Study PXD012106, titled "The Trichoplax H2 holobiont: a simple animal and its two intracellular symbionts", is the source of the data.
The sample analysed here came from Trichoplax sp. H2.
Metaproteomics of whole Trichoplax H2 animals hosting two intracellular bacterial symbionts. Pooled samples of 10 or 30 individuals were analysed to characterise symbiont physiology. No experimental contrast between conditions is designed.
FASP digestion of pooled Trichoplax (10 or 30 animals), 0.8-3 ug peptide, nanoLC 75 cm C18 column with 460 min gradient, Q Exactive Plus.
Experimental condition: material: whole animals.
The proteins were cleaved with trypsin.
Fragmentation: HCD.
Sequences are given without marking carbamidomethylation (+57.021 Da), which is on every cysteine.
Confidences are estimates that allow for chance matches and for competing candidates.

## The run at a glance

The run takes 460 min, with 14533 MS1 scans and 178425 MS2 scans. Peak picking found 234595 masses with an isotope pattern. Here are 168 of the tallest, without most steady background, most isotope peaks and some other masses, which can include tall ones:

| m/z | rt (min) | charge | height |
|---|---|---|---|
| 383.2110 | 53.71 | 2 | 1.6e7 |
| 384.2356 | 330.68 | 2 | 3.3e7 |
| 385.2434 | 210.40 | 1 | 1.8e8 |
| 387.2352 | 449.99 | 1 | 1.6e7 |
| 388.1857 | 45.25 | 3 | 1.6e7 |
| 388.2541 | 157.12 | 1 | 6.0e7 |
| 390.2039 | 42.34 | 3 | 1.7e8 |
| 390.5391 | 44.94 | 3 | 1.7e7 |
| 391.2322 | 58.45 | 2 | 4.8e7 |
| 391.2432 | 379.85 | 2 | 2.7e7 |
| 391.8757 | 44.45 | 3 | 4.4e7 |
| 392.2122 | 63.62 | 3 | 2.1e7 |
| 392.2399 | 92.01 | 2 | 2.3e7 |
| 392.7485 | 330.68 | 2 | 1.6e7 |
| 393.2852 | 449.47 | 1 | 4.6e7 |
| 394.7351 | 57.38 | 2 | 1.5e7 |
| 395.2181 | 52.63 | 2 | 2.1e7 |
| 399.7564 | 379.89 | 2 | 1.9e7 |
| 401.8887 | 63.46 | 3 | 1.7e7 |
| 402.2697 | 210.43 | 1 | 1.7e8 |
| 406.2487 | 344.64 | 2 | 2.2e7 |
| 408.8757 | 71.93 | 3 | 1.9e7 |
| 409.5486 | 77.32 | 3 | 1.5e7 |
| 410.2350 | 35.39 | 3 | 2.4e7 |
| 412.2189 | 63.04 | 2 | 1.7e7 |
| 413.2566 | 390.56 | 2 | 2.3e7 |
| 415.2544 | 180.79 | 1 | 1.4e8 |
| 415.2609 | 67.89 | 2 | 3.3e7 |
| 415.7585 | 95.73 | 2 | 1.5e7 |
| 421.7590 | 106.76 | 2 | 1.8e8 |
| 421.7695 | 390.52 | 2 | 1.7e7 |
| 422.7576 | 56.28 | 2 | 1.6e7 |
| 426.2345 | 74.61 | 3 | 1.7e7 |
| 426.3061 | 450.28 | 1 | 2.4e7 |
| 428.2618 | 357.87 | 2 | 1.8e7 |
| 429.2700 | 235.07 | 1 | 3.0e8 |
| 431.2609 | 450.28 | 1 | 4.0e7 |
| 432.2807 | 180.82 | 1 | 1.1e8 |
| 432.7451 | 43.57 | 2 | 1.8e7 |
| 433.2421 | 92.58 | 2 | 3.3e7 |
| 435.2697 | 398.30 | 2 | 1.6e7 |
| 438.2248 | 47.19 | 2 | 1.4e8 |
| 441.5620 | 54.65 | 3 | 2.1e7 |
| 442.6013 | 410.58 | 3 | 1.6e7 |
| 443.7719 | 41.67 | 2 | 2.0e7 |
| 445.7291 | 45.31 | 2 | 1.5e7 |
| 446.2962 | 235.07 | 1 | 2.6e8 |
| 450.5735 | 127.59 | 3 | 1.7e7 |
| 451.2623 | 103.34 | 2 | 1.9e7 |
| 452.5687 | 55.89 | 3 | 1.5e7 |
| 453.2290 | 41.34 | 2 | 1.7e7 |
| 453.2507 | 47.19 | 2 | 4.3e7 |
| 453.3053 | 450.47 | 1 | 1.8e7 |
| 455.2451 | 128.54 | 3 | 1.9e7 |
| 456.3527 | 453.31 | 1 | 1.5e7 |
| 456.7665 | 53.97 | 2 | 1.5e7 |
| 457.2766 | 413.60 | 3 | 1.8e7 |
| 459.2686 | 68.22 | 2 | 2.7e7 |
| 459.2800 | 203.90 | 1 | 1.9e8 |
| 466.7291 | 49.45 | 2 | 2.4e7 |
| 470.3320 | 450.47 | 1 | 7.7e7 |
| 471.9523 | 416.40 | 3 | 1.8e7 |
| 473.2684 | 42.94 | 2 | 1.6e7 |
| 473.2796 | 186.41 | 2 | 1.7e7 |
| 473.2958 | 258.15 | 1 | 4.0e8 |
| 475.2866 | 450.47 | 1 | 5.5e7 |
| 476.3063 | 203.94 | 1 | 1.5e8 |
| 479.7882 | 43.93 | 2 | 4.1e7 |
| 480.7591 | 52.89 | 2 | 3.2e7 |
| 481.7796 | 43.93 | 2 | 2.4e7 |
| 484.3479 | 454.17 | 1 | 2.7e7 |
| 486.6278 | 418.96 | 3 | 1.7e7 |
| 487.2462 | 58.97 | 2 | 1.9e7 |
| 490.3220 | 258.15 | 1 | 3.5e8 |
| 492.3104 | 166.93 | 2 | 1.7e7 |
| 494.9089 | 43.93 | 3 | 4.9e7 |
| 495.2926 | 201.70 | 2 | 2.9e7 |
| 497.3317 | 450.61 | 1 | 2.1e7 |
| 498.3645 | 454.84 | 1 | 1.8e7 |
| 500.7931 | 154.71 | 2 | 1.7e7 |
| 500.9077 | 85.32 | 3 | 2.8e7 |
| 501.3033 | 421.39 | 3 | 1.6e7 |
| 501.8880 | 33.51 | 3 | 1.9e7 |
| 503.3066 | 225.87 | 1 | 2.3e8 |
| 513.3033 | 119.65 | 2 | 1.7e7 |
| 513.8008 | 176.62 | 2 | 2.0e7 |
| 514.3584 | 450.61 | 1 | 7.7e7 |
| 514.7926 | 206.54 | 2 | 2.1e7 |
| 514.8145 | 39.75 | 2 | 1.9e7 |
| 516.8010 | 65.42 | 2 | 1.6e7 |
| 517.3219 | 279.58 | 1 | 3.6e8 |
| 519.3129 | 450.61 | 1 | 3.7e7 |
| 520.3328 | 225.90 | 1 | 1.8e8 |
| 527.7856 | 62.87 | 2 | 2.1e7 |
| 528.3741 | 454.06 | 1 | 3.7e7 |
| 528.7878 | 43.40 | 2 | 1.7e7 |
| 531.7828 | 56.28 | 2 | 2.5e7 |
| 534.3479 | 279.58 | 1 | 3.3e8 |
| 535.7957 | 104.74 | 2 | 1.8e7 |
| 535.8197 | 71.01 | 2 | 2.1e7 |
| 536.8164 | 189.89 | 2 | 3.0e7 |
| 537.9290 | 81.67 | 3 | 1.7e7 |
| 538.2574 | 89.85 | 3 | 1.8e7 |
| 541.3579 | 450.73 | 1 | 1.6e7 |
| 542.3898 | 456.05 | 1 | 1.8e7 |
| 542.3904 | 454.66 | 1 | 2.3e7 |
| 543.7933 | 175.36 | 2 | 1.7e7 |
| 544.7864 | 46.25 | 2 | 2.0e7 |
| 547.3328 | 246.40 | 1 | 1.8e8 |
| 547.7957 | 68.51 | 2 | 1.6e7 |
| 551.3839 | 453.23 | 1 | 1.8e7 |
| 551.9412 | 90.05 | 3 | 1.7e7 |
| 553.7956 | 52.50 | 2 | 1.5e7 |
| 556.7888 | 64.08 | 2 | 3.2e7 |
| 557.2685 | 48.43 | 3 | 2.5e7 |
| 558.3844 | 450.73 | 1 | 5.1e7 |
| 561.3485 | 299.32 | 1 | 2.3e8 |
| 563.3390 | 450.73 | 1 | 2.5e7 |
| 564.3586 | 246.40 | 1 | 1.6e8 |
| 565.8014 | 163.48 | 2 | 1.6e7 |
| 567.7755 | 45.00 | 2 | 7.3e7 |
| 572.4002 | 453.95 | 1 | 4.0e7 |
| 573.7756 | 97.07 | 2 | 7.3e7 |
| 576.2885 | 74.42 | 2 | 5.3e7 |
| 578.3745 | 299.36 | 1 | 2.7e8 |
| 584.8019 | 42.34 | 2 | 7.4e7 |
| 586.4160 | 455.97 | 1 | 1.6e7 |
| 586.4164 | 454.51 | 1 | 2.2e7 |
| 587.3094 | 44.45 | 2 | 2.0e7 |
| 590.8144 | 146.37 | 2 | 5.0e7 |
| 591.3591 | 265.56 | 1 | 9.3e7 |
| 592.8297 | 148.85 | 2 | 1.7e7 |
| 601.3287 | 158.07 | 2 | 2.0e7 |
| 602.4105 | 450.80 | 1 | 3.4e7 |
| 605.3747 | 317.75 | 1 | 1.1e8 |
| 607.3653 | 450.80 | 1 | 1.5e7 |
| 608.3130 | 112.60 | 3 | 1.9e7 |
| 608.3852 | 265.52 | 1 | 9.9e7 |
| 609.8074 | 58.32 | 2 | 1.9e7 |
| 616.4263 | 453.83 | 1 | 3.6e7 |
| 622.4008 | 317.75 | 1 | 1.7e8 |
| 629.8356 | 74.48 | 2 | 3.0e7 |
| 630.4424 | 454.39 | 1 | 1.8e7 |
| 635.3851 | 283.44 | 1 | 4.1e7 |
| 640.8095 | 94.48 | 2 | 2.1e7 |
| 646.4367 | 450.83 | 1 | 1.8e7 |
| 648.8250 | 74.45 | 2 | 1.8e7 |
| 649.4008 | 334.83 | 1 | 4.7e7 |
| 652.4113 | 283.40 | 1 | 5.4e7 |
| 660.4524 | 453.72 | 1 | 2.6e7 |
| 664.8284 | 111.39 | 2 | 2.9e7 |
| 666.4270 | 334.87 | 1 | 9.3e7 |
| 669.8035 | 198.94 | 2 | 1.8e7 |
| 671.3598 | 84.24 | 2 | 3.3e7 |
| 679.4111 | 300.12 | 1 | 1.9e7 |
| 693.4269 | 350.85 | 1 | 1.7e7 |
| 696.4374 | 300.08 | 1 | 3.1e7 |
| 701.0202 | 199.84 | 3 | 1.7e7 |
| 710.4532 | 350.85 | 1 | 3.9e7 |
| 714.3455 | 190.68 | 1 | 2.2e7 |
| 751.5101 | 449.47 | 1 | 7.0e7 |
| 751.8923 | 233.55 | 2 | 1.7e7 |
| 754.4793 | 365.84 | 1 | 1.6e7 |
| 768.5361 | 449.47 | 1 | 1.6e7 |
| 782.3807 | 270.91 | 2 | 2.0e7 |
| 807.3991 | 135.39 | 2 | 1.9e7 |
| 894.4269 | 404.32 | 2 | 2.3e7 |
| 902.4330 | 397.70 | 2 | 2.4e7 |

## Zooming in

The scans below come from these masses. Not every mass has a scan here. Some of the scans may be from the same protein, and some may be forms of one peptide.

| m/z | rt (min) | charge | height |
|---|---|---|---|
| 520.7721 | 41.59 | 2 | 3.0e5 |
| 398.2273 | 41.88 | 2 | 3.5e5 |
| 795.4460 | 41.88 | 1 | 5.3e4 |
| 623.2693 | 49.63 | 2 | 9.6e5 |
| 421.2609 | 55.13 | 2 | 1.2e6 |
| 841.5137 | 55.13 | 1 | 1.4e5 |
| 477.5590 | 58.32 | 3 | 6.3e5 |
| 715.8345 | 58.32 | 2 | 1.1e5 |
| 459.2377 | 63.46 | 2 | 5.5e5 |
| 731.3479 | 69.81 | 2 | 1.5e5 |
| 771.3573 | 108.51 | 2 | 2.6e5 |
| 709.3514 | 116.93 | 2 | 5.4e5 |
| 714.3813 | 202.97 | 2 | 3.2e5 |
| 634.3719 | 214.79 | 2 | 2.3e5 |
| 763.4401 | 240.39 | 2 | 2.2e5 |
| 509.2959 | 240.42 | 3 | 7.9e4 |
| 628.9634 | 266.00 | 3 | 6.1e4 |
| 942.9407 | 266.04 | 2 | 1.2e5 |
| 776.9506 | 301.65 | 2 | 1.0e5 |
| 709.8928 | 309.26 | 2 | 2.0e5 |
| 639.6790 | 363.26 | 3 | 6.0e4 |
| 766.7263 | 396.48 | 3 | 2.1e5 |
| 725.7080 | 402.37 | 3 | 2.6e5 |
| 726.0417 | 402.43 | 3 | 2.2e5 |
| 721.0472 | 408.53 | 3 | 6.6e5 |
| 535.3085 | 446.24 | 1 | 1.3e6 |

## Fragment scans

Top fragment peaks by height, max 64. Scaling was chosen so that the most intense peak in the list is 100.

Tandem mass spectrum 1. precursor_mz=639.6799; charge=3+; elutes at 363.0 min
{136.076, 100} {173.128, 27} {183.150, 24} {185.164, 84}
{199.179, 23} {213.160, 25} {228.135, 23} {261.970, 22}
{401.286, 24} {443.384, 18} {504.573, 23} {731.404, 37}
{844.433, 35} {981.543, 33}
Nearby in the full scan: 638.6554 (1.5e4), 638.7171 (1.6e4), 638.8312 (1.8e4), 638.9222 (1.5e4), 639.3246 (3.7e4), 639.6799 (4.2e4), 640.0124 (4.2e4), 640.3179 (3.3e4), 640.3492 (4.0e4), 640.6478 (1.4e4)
First choice: IVQEFGYVHLSAGDLLR
Estimated probability: 90%
Lower-ranked matches: none found
Protein: UMP-CMP kinase (TRIADDRAFT_24660, B3RTI6, Trichoplax adhaerens)
Explained peaks: 136.076 is immonium Y | 185.164 is a2 | 213.160 is b2 | 228.135 is int. VQ | 401.286 is y3 | 731.404 is y7 | 844.433 is y15-NH3++ | 981.543 is y9

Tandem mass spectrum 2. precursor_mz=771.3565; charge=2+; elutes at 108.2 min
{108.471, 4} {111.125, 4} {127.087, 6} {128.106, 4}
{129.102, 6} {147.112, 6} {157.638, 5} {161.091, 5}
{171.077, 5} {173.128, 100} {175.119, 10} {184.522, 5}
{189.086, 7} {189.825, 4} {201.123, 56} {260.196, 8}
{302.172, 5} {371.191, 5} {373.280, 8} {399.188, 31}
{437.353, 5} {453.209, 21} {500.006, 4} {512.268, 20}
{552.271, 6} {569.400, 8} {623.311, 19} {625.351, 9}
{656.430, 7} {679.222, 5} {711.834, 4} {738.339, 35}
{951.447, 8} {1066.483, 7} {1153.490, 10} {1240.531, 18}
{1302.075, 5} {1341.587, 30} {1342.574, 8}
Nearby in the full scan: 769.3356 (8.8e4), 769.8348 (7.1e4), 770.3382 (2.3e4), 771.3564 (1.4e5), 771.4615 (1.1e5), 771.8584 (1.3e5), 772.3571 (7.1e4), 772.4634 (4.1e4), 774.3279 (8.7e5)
First choice: TVTSSDNVDAVYDR
Estimated probability: 99%
Lower-ranked matches: none found
Protein: UMP-CMP kinase (TRIADDRAFT_24660, B3RTI6, Trichoplax adhaerens)
Explained peaks: 161.091 is int. TS-CO | 171.077 is int. TS-H2O | 173.128 is a2 | 175.119 is y1 | 189.086 is int. TS | 201.123 is b2 | 302.172 is b3 | 371.191 is b4-H2O | 453.209 is y3 | 552.271 is y4 | 623.311 is y5 | 711.834 is y13-H2O++ | 738.339 is y6 | 951.447 is y8 | 1066.483 is y9 | 1153.490 is y10 | 1240.531 is y11 | 1341.587 is y12

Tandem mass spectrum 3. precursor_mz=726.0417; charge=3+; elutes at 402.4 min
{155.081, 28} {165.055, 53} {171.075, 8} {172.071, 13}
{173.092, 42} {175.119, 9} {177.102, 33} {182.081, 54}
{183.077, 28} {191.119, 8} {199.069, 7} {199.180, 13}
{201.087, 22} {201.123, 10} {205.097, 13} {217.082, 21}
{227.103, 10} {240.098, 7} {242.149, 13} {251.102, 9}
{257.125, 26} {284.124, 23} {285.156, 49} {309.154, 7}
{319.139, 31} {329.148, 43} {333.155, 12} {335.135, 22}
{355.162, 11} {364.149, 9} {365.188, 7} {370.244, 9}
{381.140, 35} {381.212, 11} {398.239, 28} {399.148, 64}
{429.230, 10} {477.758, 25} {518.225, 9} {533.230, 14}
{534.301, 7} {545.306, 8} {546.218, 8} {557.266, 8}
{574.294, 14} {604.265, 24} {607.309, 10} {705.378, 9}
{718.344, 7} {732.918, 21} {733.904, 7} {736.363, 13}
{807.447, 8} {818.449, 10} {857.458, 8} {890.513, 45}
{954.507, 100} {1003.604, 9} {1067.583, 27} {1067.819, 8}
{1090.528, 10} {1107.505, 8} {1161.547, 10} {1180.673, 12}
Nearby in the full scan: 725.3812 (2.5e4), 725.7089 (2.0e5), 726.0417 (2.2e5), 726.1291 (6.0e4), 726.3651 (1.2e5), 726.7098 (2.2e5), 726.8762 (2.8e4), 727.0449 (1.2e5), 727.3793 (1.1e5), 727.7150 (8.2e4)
First choice: EATDFFGNLLLPHLIEM[Oxidation]AK as its M+1 isotope
Estimated probability: 90%
Lower-ranked matches: none found
Protein: Uncharacterized protein (TRIADDRAFT_36926, B3RKH6, Trichoplax adhaerens)
Explained peaks: 173.092 is a2 | 183.077 is b2-H2O | 201.087 is b2 | 201.123 is y2-NH3 | 284.124 is b3-H2O | 285.156 is int. GNL | 319.139 is int. FGN | 364.149 is int. TDF | 365.188 is y3 | 398.239 is int. GNLL | 399.148 is b4-H2O | 429.230 is y7++ | 477.758 is y8++ | 534.301 is y9++ | 546.218 is b5-H2O | 607.309 is y5 | 732.918 is y13++ | 857.458 is y7 | 890.513 is y8-CH4SO | 954.507 is y8 | 1067.583 is y9 | 1090.528 is b10-H2O | 1180.673 is y10

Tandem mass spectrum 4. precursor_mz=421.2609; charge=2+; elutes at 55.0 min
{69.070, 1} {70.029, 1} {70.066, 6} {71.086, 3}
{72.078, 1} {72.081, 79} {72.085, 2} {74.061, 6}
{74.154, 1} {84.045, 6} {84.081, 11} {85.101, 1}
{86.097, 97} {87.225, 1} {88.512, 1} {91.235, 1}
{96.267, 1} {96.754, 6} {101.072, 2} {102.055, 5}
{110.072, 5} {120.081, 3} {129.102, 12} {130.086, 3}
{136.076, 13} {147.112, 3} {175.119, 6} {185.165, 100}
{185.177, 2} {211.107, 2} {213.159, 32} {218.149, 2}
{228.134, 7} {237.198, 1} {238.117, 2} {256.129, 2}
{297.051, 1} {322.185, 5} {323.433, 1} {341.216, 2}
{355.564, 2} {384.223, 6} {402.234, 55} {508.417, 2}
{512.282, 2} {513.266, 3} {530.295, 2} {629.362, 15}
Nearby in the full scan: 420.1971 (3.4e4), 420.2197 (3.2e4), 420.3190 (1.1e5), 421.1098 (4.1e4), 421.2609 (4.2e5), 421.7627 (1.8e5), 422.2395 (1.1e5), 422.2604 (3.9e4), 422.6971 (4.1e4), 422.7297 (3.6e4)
First choice: VIVQPSAK
Estimated probability: 99%
Lower-ranked matches: none found
Protein: Uncharacterized protein (TRIADDRAFT_36926, B3RKH6, Trichoplax adhaerens)
Explained peaks: 70.066 is immonium P | 72.081 is immonium V | 84.045 is immonium Q-NH3 | 84.081 is immonium K-NH3 | 86.097 is immonium L/I | 101.072 is immonium Q | 129.102 is y1-H2O | 130.086 is y1-NH3 | 147.112 is y1 | 185.165 is a2 | 213.159 is b2 | 218.149 is y2 | 228.134 is int. VQ | 238.117 is int. PSA-H2O | 256.129 is int. PSA | 341.216 is int. IVQ | 384.223 is y4-H2O | 402.234 is y4 | 512.282 is y5-H2O | 513.266 is y5-NH3 | 530.295 is y5 | 629.362 is y6

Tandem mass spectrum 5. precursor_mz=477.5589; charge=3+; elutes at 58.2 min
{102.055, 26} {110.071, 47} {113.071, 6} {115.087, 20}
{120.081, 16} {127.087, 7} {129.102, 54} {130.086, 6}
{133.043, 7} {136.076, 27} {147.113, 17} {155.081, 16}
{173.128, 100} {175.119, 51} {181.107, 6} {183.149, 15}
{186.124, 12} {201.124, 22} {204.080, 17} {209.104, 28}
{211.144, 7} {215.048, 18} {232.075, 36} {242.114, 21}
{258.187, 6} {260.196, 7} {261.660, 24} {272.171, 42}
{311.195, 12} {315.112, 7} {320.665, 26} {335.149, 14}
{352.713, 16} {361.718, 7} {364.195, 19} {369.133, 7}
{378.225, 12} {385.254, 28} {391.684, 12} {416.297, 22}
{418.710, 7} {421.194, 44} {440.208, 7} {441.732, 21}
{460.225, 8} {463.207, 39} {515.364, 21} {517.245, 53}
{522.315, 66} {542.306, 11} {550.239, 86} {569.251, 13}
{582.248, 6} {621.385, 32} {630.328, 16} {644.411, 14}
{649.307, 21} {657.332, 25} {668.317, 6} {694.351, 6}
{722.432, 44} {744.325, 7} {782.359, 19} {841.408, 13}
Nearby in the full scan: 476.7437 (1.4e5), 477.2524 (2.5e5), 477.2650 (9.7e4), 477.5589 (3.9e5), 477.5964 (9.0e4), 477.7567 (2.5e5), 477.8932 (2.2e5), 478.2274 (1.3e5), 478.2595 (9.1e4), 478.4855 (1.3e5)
First choice: SLAHCVNVSQCR
Estimated probability: 99%
Lower-ranked matches: none found
Protein: long-chain-fatty-acid--CoA ligase (TRIADDRAFT_21641, B3RNU9, Trichoplax adhaerens)
Explained peaks: 110.071 is immonium H | 133.043 is immonium C(cam) | 173.128 is a2 | 175.119 is y1 | 201.124 is b2 | 335.149 is y2 | 369.133 is int. AHC | 391.684 is b7++ | 463.207 is y3 | 550.239 is y4 | 569.251 is b5 | 649.307 is y5 | 668.317 is b6 | 782.359 is b7
Further peaks fit a co-eluting peptide: ACTVHLPR [z=2] - 232.075 is b2 | 272.171 is y2 | 385.254 is y3 | 522.315 is y4 | 621.385 is y5 | 722.432 is y6

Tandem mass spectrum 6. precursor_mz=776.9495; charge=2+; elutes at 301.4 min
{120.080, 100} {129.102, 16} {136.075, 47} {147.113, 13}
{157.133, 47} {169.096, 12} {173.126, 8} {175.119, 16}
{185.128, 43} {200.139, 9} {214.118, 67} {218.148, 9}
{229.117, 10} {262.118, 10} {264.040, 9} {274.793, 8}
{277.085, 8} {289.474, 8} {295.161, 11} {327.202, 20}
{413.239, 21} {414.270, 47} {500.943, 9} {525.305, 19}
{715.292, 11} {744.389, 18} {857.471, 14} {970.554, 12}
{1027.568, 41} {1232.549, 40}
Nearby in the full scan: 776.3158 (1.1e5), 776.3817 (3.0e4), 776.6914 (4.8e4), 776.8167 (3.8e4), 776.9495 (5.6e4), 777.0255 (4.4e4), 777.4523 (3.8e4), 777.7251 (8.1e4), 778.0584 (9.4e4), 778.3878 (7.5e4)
First choice: AIIDLGLLSDQPVAK
Estimated probability: 99%
Lower-ranked matches: none found
Protein: Uncharacterized protein (TRIADDRAFT_36926, B3RKH6, Trichoplax adhaerens)
Explained peaks: 129.102 is y1-H2O | 147.113 is y1 | 157.133 is a2 | 185.128 is b2 | 200.139 is y2-H2O | 218.148 is y2 | 229.117 is int. ID | 413.239 is b4 | 414.270 is y4 | 525.305 is y5-NH3 | 744.389 is y7 | 857.471 is y8 | 970.554 is y9 | 1027.568 is y10

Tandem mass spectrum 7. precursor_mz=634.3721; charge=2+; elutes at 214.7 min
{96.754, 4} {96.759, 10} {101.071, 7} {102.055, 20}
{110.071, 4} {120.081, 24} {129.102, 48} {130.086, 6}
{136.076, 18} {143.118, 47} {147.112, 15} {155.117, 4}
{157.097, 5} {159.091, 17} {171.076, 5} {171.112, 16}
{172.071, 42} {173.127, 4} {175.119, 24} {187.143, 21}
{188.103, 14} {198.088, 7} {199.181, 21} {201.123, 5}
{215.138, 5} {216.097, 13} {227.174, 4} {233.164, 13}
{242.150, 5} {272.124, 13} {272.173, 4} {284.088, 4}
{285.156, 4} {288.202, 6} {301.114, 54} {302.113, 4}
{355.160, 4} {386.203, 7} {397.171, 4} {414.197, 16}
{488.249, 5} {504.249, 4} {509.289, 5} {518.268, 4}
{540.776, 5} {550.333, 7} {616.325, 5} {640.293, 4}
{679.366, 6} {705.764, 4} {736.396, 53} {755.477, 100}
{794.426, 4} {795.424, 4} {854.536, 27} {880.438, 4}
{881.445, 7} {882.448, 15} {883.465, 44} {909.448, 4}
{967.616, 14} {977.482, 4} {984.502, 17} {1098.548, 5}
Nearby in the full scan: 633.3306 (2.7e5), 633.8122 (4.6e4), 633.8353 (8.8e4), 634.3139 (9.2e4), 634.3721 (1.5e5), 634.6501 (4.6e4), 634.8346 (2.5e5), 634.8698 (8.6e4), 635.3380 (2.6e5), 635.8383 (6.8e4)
First choice: NGEIVPVAITVR
Estimated probability: 90%
Lower-ranked matches: none found
Protein: UMP-CMP kinase (TRIADDRAFT_24660, B3RTI6, Trichoplax adhaerens)
Explained peaks: 102.055 is immonium E | 172.071 is b2 | 175.119 is y1 | 284.088 is b3-NH3 | 301.114 is b3 | 397.171 is b4-NH3 | 414.197 is b4 | 755.477 is y7 | 854.536 is y8 | 967.616 is y9
Further peaks fit a co-eluting peptide: GLNTFGEYVIR [z=2] - 171.112 is b2 | 285.156 is b3 | 288.202 is y2 | 386.203 is b4 | 550.333 is y4 | 736.396 is y6 | 883.465 is y7 | 1098.548 is y9

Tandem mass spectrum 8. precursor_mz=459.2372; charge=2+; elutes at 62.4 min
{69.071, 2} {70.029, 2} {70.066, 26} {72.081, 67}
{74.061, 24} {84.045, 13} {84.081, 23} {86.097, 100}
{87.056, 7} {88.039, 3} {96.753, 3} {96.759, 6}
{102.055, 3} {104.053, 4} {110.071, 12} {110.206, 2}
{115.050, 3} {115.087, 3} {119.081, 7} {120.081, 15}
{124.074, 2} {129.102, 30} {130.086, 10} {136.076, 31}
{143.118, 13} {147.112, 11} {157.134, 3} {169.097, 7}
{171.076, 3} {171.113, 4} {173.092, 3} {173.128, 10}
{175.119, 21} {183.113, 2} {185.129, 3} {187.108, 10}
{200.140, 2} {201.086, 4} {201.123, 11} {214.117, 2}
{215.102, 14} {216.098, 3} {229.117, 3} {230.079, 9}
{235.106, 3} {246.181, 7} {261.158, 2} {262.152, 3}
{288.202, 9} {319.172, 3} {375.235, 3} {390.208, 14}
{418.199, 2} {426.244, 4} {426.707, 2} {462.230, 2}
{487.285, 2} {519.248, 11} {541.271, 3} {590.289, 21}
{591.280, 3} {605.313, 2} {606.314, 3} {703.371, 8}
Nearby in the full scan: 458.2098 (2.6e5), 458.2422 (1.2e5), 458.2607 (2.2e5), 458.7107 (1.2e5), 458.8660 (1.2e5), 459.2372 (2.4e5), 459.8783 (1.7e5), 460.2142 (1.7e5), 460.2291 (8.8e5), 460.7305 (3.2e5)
First choice: VDIAEAGSR
Estimated probability: 99%
Lower-ranked matches: none found
Protein: Uncharacterized protein (TRIADDRAFT_36926, B3RKH6, Trichoplax adhaerens)
Explained peaks: 72.081 is immonium V | 84.045 is immonium E-H2O | 86.097 is immonium L/I | 88.039 is immonium D | 102.055 is immonium E | 157.134 is int. IA-CO | 173.092 is int. AE-CO | 175.119 is y1 | 185.129 is int. IA | 187.108 is a2 | 201.086 is int. AE | 201.123 is int. DI-CO | 215.102 is b2 | 216.098 is int. AGS | 229.117 is int. DI | 262.152 is y2 | 319.172 is y3 | 390.208 is y4 | 519.248 is y5 | 590.289 is y6 | 703.371 is y7

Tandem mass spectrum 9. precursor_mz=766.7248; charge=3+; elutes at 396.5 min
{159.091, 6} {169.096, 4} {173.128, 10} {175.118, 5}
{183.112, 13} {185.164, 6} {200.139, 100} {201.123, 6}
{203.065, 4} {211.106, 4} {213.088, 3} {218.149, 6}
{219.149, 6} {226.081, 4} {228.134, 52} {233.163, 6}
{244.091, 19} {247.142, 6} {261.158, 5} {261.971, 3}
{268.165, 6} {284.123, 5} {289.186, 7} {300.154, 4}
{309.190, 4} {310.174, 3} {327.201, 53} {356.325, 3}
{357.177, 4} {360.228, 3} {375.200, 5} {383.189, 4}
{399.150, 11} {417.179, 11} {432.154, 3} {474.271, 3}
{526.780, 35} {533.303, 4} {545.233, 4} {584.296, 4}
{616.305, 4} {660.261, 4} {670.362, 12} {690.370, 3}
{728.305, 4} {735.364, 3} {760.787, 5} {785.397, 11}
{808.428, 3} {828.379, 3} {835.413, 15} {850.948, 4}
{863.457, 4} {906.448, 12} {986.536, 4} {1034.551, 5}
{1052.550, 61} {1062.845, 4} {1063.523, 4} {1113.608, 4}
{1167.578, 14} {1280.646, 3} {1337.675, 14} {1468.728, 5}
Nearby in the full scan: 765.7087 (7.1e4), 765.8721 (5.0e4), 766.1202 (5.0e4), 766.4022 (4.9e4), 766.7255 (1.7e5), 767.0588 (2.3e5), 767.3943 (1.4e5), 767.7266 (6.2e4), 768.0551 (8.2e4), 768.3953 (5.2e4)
First choice: NLVFLNEMGLDPGIDHMLAAK
Estimated probability: 99%
Lower-ranked matches: none found
Protein: Uncharacterized protein (TRIADDRAFT_36926, B3RKH6, Trichoplax adhaerens)
Explained peaks: 200.139 is a2 | 201.123 is y2-NH3 | 211.106 is b2-NH3 | 213.088 is int. DP | 218.149 is y2 | 219.149 is int. VF-CO | 226.081 is int. NE-H2O | 228.134 is b2 | 233.163 is int. FL-CO | 244.091 is int. NE | 247.142 is int. VF | 261.158 is int. FL | 268.165 is int. PGI | 289.186 is y3 | 309.190 is b3-H2O | 310.174 is b3-NH3 | 327.201 is b3 | 357.177 is int. LNE | 360.228 is int. LVF | 375.200 is int. FLN | 383.189 is int. GLDP | 417.179 is int. MGLD | 432.154 is int. NEMG | 474.271 is b4 | 526.780 is y10++ | 533.303 is y5 | 584.296 is y11++ | 670.362 is y6 | 785.397 is y7 | 1034.551 is y10-H2O | 1052.550 is y10 | 1167.578 is y11 | 1280.646 is y12 | 1337.675 is y13 | 1468.728 is y14

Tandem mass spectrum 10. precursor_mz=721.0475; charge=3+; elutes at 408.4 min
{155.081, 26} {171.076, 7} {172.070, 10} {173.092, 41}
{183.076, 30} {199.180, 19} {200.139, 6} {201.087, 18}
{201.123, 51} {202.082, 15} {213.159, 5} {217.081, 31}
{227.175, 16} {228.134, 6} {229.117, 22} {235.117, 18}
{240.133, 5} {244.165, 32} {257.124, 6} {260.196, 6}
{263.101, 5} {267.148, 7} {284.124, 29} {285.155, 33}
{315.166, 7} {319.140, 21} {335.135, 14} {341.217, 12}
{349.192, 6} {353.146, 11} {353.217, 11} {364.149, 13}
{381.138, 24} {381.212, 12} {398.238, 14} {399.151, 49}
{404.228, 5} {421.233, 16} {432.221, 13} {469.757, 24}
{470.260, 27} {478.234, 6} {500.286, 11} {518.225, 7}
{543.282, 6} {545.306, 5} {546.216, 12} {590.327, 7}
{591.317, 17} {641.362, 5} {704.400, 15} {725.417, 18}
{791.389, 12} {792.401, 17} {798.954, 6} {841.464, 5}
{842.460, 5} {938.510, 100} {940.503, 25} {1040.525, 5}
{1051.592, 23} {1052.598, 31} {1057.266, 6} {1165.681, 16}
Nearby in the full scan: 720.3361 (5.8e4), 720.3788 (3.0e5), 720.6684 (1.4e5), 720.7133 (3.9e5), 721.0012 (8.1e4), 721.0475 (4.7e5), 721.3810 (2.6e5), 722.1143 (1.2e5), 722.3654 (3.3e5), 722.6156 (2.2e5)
First choice: EATDFFGNLLLPHLIEMAK as its M+2 isotope
Estimated probability: 80%
Lower-ranked matches: EATDFFGN[Deamidated]LLLPHLIEMAK as its M+1 isotope 10%
Protein: Uncharacterized protein (TRIADDRAFT_36926, B3RKH6, Trichoplax adhaerens)
Explained peaks (top candidate): 172.070 is int. GN | 173.092 is a2 | 183.076 is b2-H2O | 199.180 is int. LL-CO | 200.139 is y2-H2O | 201.087 is b2 | 201.123 is y2-NH3 | 217.081 is int. TD | 227.175 is int. LL | 228.134 is int. NL | 235.117 is int. PH | 263.101 is int. DF | 284.124 is b3-H2O | 285.155 is int. GNL | 319.140 is int. FGN | 341.217 is int. NLL | 349.192 is y3 | 364.149 is int. TDF | 398.238 is int. GNLL | 399.151 is b4-H2O | 421.233 is y7++ | 432.221 is int. FGNL | 469.757 is y8++ | 470.260 is y8++ isotope | 478.234 is y4 | 546.216 is b5-H2O | 590.327 is int. PHLIE | 591.317 is y5 | 704.400 is y6 | 841.464 is y7 | 842.460 is y7 isotope | 938.510 is y8 | 1051.592 is y9 | 1052.598 is y9 isotope

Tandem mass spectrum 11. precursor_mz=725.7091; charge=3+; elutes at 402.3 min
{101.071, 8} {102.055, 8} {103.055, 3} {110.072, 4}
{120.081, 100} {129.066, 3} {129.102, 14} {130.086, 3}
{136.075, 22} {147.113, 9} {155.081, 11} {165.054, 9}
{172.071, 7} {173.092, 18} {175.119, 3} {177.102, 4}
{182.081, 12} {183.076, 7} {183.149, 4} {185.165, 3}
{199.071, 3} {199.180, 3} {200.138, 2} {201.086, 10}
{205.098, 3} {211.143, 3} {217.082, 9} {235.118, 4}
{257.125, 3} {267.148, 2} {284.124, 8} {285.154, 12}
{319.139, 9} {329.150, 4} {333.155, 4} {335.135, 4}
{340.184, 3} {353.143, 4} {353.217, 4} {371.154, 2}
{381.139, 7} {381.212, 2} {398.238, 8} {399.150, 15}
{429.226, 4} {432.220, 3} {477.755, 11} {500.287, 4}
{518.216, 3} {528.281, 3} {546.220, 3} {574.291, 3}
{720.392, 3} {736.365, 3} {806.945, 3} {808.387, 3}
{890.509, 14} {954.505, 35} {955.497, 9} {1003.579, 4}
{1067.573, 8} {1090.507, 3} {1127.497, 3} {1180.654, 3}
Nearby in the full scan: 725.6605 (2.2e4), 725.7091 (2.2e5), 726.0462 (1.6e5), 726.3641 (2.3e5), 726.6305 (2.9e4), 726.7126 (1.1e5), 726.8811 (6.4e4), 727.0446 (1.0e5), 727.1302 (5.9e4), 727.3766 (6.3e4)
First choice: EATDFFGNLLLPHLIEM[Oxidation]AK
Estimated probability: 90%
Lower-ranked matches: none found
Protein: Uncharacterized protein (TRIADDRAFT_36926, B3RKH6, Trichoplax adhaerens)
Explained peaks: 102.055 is a1 | 110.072 is immonium H | 120.081 is immonium F | 129.102 is y1-H2O | 130.086 is y1-NH3 | 147.113 is y1 | 172.071 is int. GN | 173.092 is a2 | 177.102 is int. FG-CO | 183.076 is b2-H2O | 183.149 is int. LP-CO | 199.071 is int. TD-H2O | 200.138 is y2-H2O | 201.086 is b2 | 205.098 is int. FG | 211.143 is int. LP | 217.082 is int. TD | 235.118 is int. PH | 284.124 is b3-H2O | 285.154 is int. GNL | 319.139 is int. FGN | 398.238 is int. GNLL | 399.150 is b4-H2O | 429.226 is y7++ | 432.220 is int. FGNL | 477.755 is y8++ | 546.220 is b5-H2O | 720.392 is y6 | 890.509 is y8-CH4SO | 954.505 is y8 | 1067.573 is y9 | 1090.507 is b10-H2O | 1180.654 is y10

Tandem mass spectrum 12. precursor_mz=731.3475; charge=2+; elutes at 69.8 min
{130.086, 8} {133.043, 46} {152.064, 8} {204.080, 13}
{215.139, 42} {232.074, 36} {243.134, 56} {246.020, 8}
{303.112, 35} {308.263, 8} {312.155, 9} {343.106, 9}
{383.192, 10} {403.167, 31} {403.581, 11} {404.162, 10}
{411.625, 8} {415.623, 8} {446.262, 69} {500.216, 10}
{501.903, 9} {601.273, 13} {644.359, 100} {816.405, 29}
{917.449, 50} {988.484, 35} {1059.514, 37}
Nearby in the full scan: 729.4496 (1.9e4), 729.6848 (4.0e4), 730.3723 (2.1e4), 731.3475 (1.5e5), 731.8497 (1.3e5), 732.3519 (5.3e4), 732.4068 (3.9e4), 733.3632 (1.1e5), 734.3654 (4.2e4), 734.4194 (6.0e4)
First choice: LECAATGDPTPTTK
Estimated probability: 99%
Lower-ranked matches: none found
Protein: G-protein coupled receptors family 2 profile 2 domain-containing protein (TRIADDRAFT_60087, B3S796, Trichoplax adhaerens)
Explained peaks: 130.086 is y1-NH3 | 133.043 is immonium C(cam) | 204.080 is int. CA-CO | 215.139 is a2 | 232.074 is int. CA | 243.134 is b2 | 303.112 is int. CAA | 403.167 is b3 | 446.262 is y4 | 601.273 is y12-H2O++ | 644.359 is y6 | 816.405 is y8 | 917.449 is y9 | 988.484 is y10 | 1059.514 is y11

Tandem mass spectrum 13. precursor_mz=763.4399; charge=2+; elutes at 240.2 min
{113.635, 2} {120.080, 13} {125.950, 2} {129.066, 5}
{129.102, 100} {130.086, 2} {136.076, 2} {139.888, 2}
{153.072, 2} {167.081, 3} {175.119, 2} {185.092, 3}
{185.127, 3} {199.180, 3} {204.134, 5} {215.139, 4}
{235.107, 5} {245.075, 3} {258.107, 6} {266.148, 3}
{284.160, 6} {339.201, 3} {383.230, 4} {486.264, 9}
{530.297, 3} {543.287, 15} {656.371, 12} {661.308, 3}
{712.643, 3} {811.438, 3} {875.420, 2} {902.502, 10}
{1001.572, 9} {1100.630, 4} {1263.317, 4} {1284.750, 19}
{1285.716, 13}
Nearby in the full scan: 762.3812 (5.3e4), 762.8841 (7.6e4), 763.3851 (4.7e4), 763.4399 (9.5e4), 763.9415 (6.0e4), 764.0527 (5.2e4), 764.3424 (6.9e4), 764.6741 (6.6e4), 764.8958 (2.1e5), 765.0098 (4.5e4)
First choice: [Acetyl]-AKPSVVFVLGGPGAGK
Estimated probability: 99%
Lower-ranked matches: none found
Protein: UMP-CMP kinase (TRIADDRAFT_24660, B3RTI6, Trichoplax adhaerens)
Explained peaks: 120.080 is immonium F | 129.102 is y1-H2O | 130.086 is y1-NH3 | 204.134 is y2 | 266.148 is int. PSV-H2O | 284.160 is int. PSV | 339.201 is b3 | 383.230 is int. PSVV | 486.264 is y6 | 530.297 is int. PSVVF | 543.287 is y7 | 656.371 is y8 | 902.502 is y10 | 1001.572 is y11 | 1100.630 is y12

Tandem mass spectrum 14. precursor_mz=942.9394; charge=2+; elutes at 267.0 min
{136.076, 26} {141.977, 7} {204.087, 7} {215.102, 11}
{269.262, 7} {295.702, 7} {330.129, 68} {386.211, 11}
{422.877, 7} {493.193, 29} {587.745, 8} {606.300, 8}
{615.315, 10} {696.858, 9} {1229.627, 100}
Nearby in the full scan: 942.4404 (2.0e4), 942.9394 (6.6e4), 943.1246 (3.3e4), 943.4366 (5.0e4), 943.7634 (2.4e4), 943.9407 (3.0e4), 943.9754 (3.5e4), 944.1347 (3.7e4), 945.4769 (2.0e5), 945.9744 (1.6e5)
First choice: DVDYYPGLNLEGYPNR
Estimated probability: 90%
Lower-ranked matches: none found
Protein: Uncharacterized protein (TRIADDRAFT_36926, B3RKH6, Trichoplax adhaerens)
Explained peaks: 136.076 is immonium Y | 215.102 is b2 | 330.129 is b3 | 386.211 is y3 | 493.193 is b4 | 606.300 is y5 | 615.315 is y11++ | 696.858 is y12++ | 1229.627 is y11

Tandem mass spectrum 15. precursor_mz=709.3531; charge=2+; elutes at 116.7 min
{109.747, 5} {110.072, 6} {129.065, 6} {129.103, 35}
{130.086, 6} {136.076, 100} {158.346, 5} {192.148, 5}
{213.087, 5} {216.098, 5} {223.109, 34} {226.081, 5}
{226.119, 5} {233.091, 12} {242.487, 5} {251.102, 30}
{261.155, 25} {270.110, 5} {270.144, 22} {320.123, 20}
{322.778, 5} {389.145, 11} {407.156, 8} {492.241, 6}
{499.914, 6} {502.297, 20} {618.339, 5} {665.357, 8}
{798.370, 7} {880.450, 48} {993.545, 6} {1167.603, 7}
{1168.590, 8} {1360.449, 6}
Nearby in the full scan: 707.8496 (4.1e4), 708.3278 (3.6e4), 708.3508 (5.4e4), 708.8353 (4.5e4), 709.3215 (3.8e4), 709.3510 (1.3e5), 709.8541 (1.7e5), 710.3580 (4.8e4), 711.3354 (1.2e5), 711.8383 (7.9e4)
First choice: YSSSISQYGAINK
Estimated probability: 99%
Lower-ranked matches: none found
Protein: Expressed protein (TRIADDRAFT_63614, B3RN48, Trichoplax adhaerens)
Explained peaks: 129.065 is int. GA | 129.103 is y1-H2O | 130.086 is y1-NH3 | 136.076 is immonium Y | 216.098 is int. SQ | 223.109 is a2 | 233.091 is b2-H2O | 251.102 is b2 | 261.155 is y2 | 320.123 is b3-H2O | 407.156 is b4-H2O | 492.241 is int. ISQY | 502.297 is y5 | 665.357 is y6 | 880.450 is y8 | 1167.603 is y11

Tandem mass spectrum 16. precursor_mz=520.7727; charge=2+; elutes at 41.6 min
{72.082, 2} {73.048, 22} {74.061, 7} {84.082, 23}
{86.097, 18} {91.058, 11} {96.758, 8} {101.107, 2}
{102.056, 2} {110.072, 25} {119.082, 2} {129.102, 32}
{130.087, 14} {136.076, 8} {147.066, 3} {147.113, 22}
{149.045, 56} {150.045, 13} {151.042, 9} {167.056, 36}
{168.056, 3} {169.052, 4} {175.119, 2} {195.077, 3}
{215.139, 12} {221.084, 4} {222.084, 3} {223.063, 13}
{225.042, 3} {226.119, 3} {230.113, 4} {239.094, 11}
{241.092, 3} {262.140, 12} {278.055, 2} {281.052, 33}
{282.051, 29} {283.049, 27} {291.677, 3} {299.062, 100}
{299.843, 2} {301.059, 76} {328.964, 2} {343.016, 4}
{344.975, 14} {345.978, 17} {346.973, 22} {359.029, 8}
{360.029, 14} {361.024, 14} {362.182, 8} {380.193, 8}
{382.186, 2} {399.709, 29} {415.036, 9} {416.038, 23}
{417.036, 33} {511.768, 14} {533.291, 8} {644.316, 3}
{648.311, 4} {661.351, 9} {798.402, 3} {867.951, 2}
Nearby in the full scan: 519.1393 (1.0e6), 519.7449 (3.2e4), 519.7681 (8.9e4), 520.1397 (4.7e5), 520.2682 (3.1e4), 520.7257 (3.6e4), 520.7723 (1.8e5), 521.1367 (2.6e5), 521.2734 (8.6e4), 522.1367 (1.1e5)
First choice: ELHQSALDK
Estimated probability: 99%
Lower-ranked matches: none found
Protein: Uncharacterized protein (TRIADDRAFT_36926, B3RKH6, Trichoplax adhaerens)
Explained peaks: 84.082 is immonium K-NH3 | 86.097 is immonium L/I | 101.107 is immonium K | 102.056 is a1 | 110.072 is immonium H | 129.102 is y1-H2O | 130.087 is y1-NH3 | 147.113 is y1 | 215.139 is a2 | 262.140 is y2 | 362.182 is b3-H2O | 380.193 is b3 | 399.709 is y7++ | 511.768 is precursor-H2O++ | 533.291 is y5 | 648.311 is b6-H2O | 661.351 is y6

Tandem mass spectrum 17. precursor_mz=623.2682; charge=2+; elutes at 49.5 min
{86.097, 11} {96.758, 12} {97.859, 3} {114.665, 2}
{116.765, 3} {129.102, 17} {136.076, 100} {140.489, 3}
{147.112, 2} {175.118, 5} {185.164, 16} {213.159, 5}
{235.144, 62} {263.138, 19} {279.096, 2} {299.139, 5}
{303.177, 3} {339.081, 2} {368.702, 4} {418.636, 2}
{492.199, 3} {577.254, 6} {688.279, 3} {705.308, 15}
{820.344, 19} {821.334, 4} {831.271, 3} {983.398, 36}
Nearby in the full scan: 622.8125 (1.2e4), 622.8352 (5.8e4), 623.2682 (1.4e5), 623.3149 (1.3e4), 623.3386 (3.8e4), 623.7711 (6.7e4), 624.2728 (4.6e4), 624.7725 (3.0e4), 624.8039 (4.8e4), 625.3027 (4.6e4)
First choice: VYYDQCNQR
Estimated probability: 99%
Lower-ranked matches: none found
Protein: Expressed protein (TRIADDRAFT_63614, B3RN48, Trichoplax adhaerens)
Explained peaks: 136.076 is immonium Y | 175.118 is y1 | 235.144 is a2 | 263.138 is b2 | 279.096 is int. YD | 303.177 is y2 | 492.199 is y7++ | 577.254 is y4 | 688.279 is y5-NH3 | 705.308 is y5 | 820.344 is y6 | 983.398 is y7

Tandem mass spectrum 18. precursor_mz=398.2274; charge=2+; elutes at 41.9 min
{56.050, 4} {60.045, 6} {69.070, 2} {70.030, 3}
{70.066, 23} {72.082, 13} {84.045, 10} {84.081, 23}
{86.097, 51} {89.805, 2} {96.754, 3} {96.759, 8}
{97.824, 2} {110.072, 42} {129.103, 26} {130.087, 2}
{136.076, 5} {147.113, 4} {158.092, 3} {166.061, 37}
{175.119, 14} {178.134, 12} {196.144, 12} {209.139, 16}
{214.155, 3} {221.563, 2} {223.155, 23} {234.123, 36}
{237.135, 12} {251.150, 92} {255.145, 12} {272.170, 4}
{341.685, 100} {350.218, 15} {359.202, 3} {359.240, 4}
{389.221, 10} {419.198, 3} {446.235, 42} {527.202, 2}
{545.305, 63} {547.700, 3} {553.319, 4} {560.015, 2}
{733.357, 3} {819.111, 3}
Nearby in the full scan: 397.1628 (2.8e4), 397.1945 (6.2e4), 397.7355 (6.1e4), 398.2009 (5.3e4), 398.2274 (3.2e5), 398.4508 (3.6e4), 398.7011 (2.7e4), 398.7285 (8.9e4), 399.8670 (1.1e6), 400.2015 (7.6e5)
First choice: LHVSSPR
Estimated probability: 99%
Lower-ranked matches: none found
Protein: Uncharacterized protein (TRIADDRAFT_36926, B3RKH6, Trichoplax adhaerens)
Explained peaks: 60.045 is immonium S | 70.066 is immonium P | 72.082 is immonium V | 86.097 is immonium L/I | 110.072 is immonium H | 158.092 is y1-NH3 | 175.119 is y1 | 209.139 is int. HV-CO | 223.155 is a2 | 237.135 is int. HV | 251.150 is b2 | 255.145 is y2-NH3 | 272.170 is y2 | 341.685 is y6++ | 350.218 is b3 | 359.202 is y3 | 389.221 is precursor-H2O++ | 446.235 is y4 | 545.305 is y5

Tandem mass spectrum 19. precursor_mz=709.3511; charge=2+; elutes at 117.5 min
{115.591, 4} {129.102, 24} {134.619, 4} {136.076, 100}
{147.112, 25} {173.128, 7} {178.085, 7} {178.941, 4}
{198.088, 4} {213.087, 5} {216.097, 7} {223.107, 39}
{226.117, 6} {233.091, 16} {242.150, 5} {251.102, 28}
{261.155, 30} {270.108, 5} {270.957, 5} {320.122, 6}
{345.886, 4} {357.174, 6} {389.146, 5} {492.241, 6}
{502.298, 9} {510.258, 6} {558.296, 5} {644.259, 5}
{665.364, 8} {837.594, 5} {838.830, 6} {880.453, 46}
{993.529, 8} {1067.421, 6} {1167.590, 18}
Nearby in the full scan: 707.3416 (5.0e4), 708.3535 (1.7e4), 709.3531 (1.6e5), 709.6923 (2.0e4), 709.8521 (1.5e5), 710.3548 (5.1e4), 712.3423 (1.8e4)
The same precursor as scan 15. Shared peaks include that scan's b2, y2, y5, y6, y8 and y11.
First choice: YSSSISQYGAINK
Estimated probability: 99%
Lower-ranked matches: none found
Protein: Expressed protein (TRIADDRAFT_63614, B3RN48, Trichoplax adhaerens)
Explained peaks: 129.102 is y1-H2O | 136.076 is immonium Y | 147.112 is y1 | 198.088 is int. SQ-H2O | 216.097 is int. SQ | 223.107 is a2 | 233.091 is b2-H2O | 242.150 is int. GAI | 251.102 is b2 | 261.155 is y2 | 320.122 is b3-H2O | 492.241 is int. ISQY | 502.298 is y5 | 665.364 is y6 | 880.453 is y8 | 993.529 is y9 | 1167.590 is y11

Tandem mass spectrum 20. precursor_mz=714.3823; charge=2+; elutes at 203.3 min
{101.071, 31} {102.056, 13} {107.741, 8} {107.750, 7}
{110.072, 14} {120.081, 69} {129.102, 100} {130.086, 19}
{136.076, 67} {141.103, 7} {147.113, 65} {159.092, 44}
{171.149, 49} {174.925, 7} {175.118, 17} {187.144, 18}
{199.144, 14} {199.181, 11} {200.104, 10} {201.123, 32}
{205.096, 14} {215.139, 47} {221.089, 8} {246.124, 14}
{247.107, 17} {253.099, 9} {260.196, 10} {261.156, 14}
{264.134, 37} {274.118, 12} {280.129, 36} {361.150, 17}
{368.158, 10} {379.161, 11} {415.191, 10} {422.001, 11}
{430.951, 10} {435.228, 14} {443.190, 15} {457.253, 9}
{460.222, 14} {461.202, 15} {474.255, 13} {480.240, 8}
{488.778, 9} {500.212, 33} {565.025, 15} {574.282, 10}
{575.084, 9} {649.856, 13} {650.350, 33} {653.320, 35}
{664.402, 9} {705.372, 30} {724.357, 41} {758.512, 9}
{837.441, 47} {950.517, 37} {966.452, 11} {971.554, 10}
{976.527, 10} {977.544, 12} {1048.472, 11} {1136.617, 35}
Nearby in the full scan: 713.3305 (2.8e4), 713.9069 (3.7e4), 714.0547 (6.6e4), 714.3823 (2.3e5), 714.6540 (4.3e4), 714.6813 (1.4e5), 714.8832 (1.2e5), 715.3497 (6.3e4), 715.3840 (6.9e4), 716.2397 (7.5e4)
First choice: QYSVLLASGTFNK
Estimated probability: 99%
Lower-ranked matches: none found
Protein: Expressed protein (TRIADDRAFT_63614, B3RN48, Trichoplax adhaerens)
Explained peaks: 101.071 is a1 | 120.081 is immonium F | 129.102 is y1-H2O | 130.086 is y1-NH3 | 136.076 is immonium Y | 147.113 is y1 | 261.156 is y2 | 264.134 is a2 | 274.118 is b2-H2O | 361.150 is b3-H2O | 379.161 is b3 | 460.222 is b4-H2O | 461.202 is b4-NH3 | 574.282 is b5-NH3 | 650.350 is y12++ | 653.320 is y6 | 705.372 is precursor-H2O++ | 724.357 is y7 | 837.441 is y8 | 950.517 is y9 | 1136.617 is y11

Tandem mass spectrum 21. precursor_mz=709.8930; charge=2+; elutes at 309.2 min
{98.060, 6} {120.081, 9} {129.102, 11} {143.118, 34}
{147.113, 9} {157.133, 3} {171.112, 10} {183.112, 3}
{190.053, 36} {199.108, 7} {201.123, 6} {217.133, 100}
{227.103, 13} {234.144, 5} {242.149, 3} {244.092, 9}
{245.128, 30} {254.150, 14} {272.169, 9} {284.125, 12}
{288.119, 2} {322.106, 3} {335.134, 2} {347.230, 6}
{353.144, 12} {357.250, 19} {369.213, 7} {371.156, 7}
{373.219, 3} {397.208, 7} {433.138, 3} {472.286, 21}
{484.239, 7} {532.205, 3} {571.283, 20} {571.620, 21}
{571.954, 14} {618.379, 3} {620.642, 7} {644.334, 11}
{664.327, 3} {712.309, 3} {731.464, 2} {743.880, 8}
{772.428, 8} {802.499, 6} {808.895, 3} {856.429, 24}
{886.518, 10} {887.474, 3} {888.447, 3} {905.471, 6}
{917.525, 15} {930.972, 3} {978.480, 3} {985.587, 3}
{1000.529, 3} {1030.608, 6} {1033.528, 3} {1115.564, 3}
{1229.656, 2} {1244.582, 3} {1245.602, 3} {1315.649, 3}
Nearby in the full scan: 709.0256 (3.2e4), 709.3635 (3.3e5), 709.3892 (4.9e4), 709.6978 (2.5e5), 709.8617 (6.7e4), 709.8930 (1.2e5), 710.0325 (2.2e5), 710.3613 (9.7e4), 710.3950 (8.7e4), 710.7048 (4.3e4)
First choice: EGTTIDALSALLSK
Estimated probability: 90%
Lower-ranked matches: none found
Protein: Uncharacterized protein (TRIADDRAFT_36926, B3RKH6, Trichoplax adhaerens)
Explained peaks: 129.102 is y1-H2O | 147.113 is y1 | 234.144 is y2 | 288.119 is b3 | 347.230 is y3 | 371.156 is b4-H2O | 484.239 is b5-H2O | 618.379 is y6 | 731.464 is y7 | 802.499 is y8 | 917.525 is y9 | 1030.608 is y10
Further peaks fit a co-eluting peptide: AVPFPEGLAEDIDKGDVTPR [z=3] - 171.112 is b2 | 272.169 is y2 | 373.219 is y3 | 472.286 is y4 | 644.334 is y6 | 772.428 is y7 | 1115.564 is y10 | 1315.649 is y12

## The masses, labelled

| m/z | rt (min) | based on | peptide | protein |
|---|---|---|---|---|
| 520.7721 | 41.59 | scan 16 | ELHQSALDK | Uncharacterized protein (B3RKH6) |
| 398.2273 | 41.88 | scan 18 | LHVSSPR | Uncharacterized protein (B3RKH6) |
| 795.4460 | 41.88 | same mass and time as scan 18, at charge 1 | LHVSSPR | Uncharacterized protein (B3RKH6) |
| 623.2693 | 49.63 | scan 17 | VYYDQCNQR | Expressed protein (B3RN48) |
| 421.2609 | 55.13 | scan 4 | VIVQPSAK | Uncharacterized protein (B3RKH6) |
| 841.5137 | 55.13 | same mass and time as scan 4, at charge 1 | VIVQPSAK | Uncharacterized protein (B3RKH6) |
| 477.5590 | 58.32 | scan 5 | SLAHCVNVSQCR | long-chain-fatty-acid--CoA ligase (B3RNU9) |
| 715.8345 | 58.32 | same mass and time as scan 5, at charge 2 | SLAHCVNVSQCR | long-chain-fatty-acid--CoA ligase (B3RNU9) |
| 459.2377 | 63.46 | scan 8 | VDIAEAGSR | Uncharacterized protein (B3RKH6) |
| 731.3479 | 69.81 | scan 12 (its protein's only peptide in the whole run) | LECAATGDPTPTTK | G-protein coupled receptors family 2 profile 2 domain-containing protein (B3S796) (rests on one peptide) |
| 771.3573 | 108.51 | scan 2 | TVTSSDNVDAVYDR | UMP-CMP kinase (B3RTI6) |
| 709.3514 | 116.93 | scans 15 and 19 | YSSSISQYGAINK | Expressed protein (B3RN48) |
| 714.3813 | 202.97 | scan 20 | QYSVLLASGTFNK | Expressed protein (B3RN48) |
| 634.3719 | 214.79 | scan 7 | NGEIVPVAITVR | UMP-CMP kinase (B3RTI6) |
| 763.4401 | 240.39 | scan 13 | [Acetyl]-AKPSVVFVLGGPGAGK | UMP-CMP kinase (B3RTI6) |
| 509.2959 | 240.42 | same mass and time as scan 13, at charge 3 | [Acetyl]-AKPSVVFVLGGPGAGK | UMP-CMP kinase (B3RTI6) |
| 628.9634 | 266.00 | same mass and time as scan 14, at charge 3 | DVDYYPGLNLEGYPNR | Uncharacterized protein (B3RKH6) |
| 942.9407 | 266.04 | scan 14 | DVDYYPGLNLEGYPNR | Uncharacterized protein (B3RKH6) |
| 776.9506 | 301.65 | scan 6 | AIIDLGLLSDQPVAK | Uncharacterized protein (B3RKH6) |
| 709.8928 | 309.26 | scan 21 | EGTTIDALSALLSK | Uncharacterized protein (B3RKH6) |
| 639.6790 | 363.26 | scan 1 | IVQEFGYVHLSAGDLLR | UMP-CMP kinase (B3RTI6) |
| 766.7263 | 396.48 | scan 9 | NLVFLNEMGLDPGIDHMLAAK | Uncharacterized protein (B3RKH6) |
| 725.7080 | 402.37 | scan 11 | EATDFFGNLLLPHLIEM[Oxidation]AK | Uncharacterized protein (B3RKH6) |
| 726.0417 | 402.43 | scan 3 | EATDFFGNLLLPHLIEM[Oxidation]AK as its M+1 isotope | Uncharacterized protein (B3RKH6) |
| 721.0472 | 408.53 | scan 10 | EATDFFGNLLLPHLIEMAK as its M+2 isotope (uncertain) | Uncharacterized protein (B3RKH6) |
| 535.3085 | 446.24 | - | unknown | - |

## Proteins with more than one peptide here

- Scans 1, 2, 7 and 13: 4 peptides of UMP-CMP kinase (TRIADDRAFT_24660, B3RTI6, Trichoplax adhaerens). These scans cover residues 2-17, 24-40, 59-70 and 169-182 of its 190 residues.
- Scans 3, 4, 6, 8, 9, 10, 11, 14, 16, 18 and 21: 9 peptides of Uncharacterized protein (TRIADDRAFT_36926, B3RKH6, Trichoplax adhaerens). These scans cover residues 63-70, 202-210, 415-433, 478-484, 593-622, 696-711 and 795-823 of its 924 residues.
- Scans 15, 17, 19 and 20: 3 peptides of Expressed protein (TRIADDRAFT_63614, B3RN48, Trichoplax adhaerens). These scans cover residues 24-58 of its 270 residues.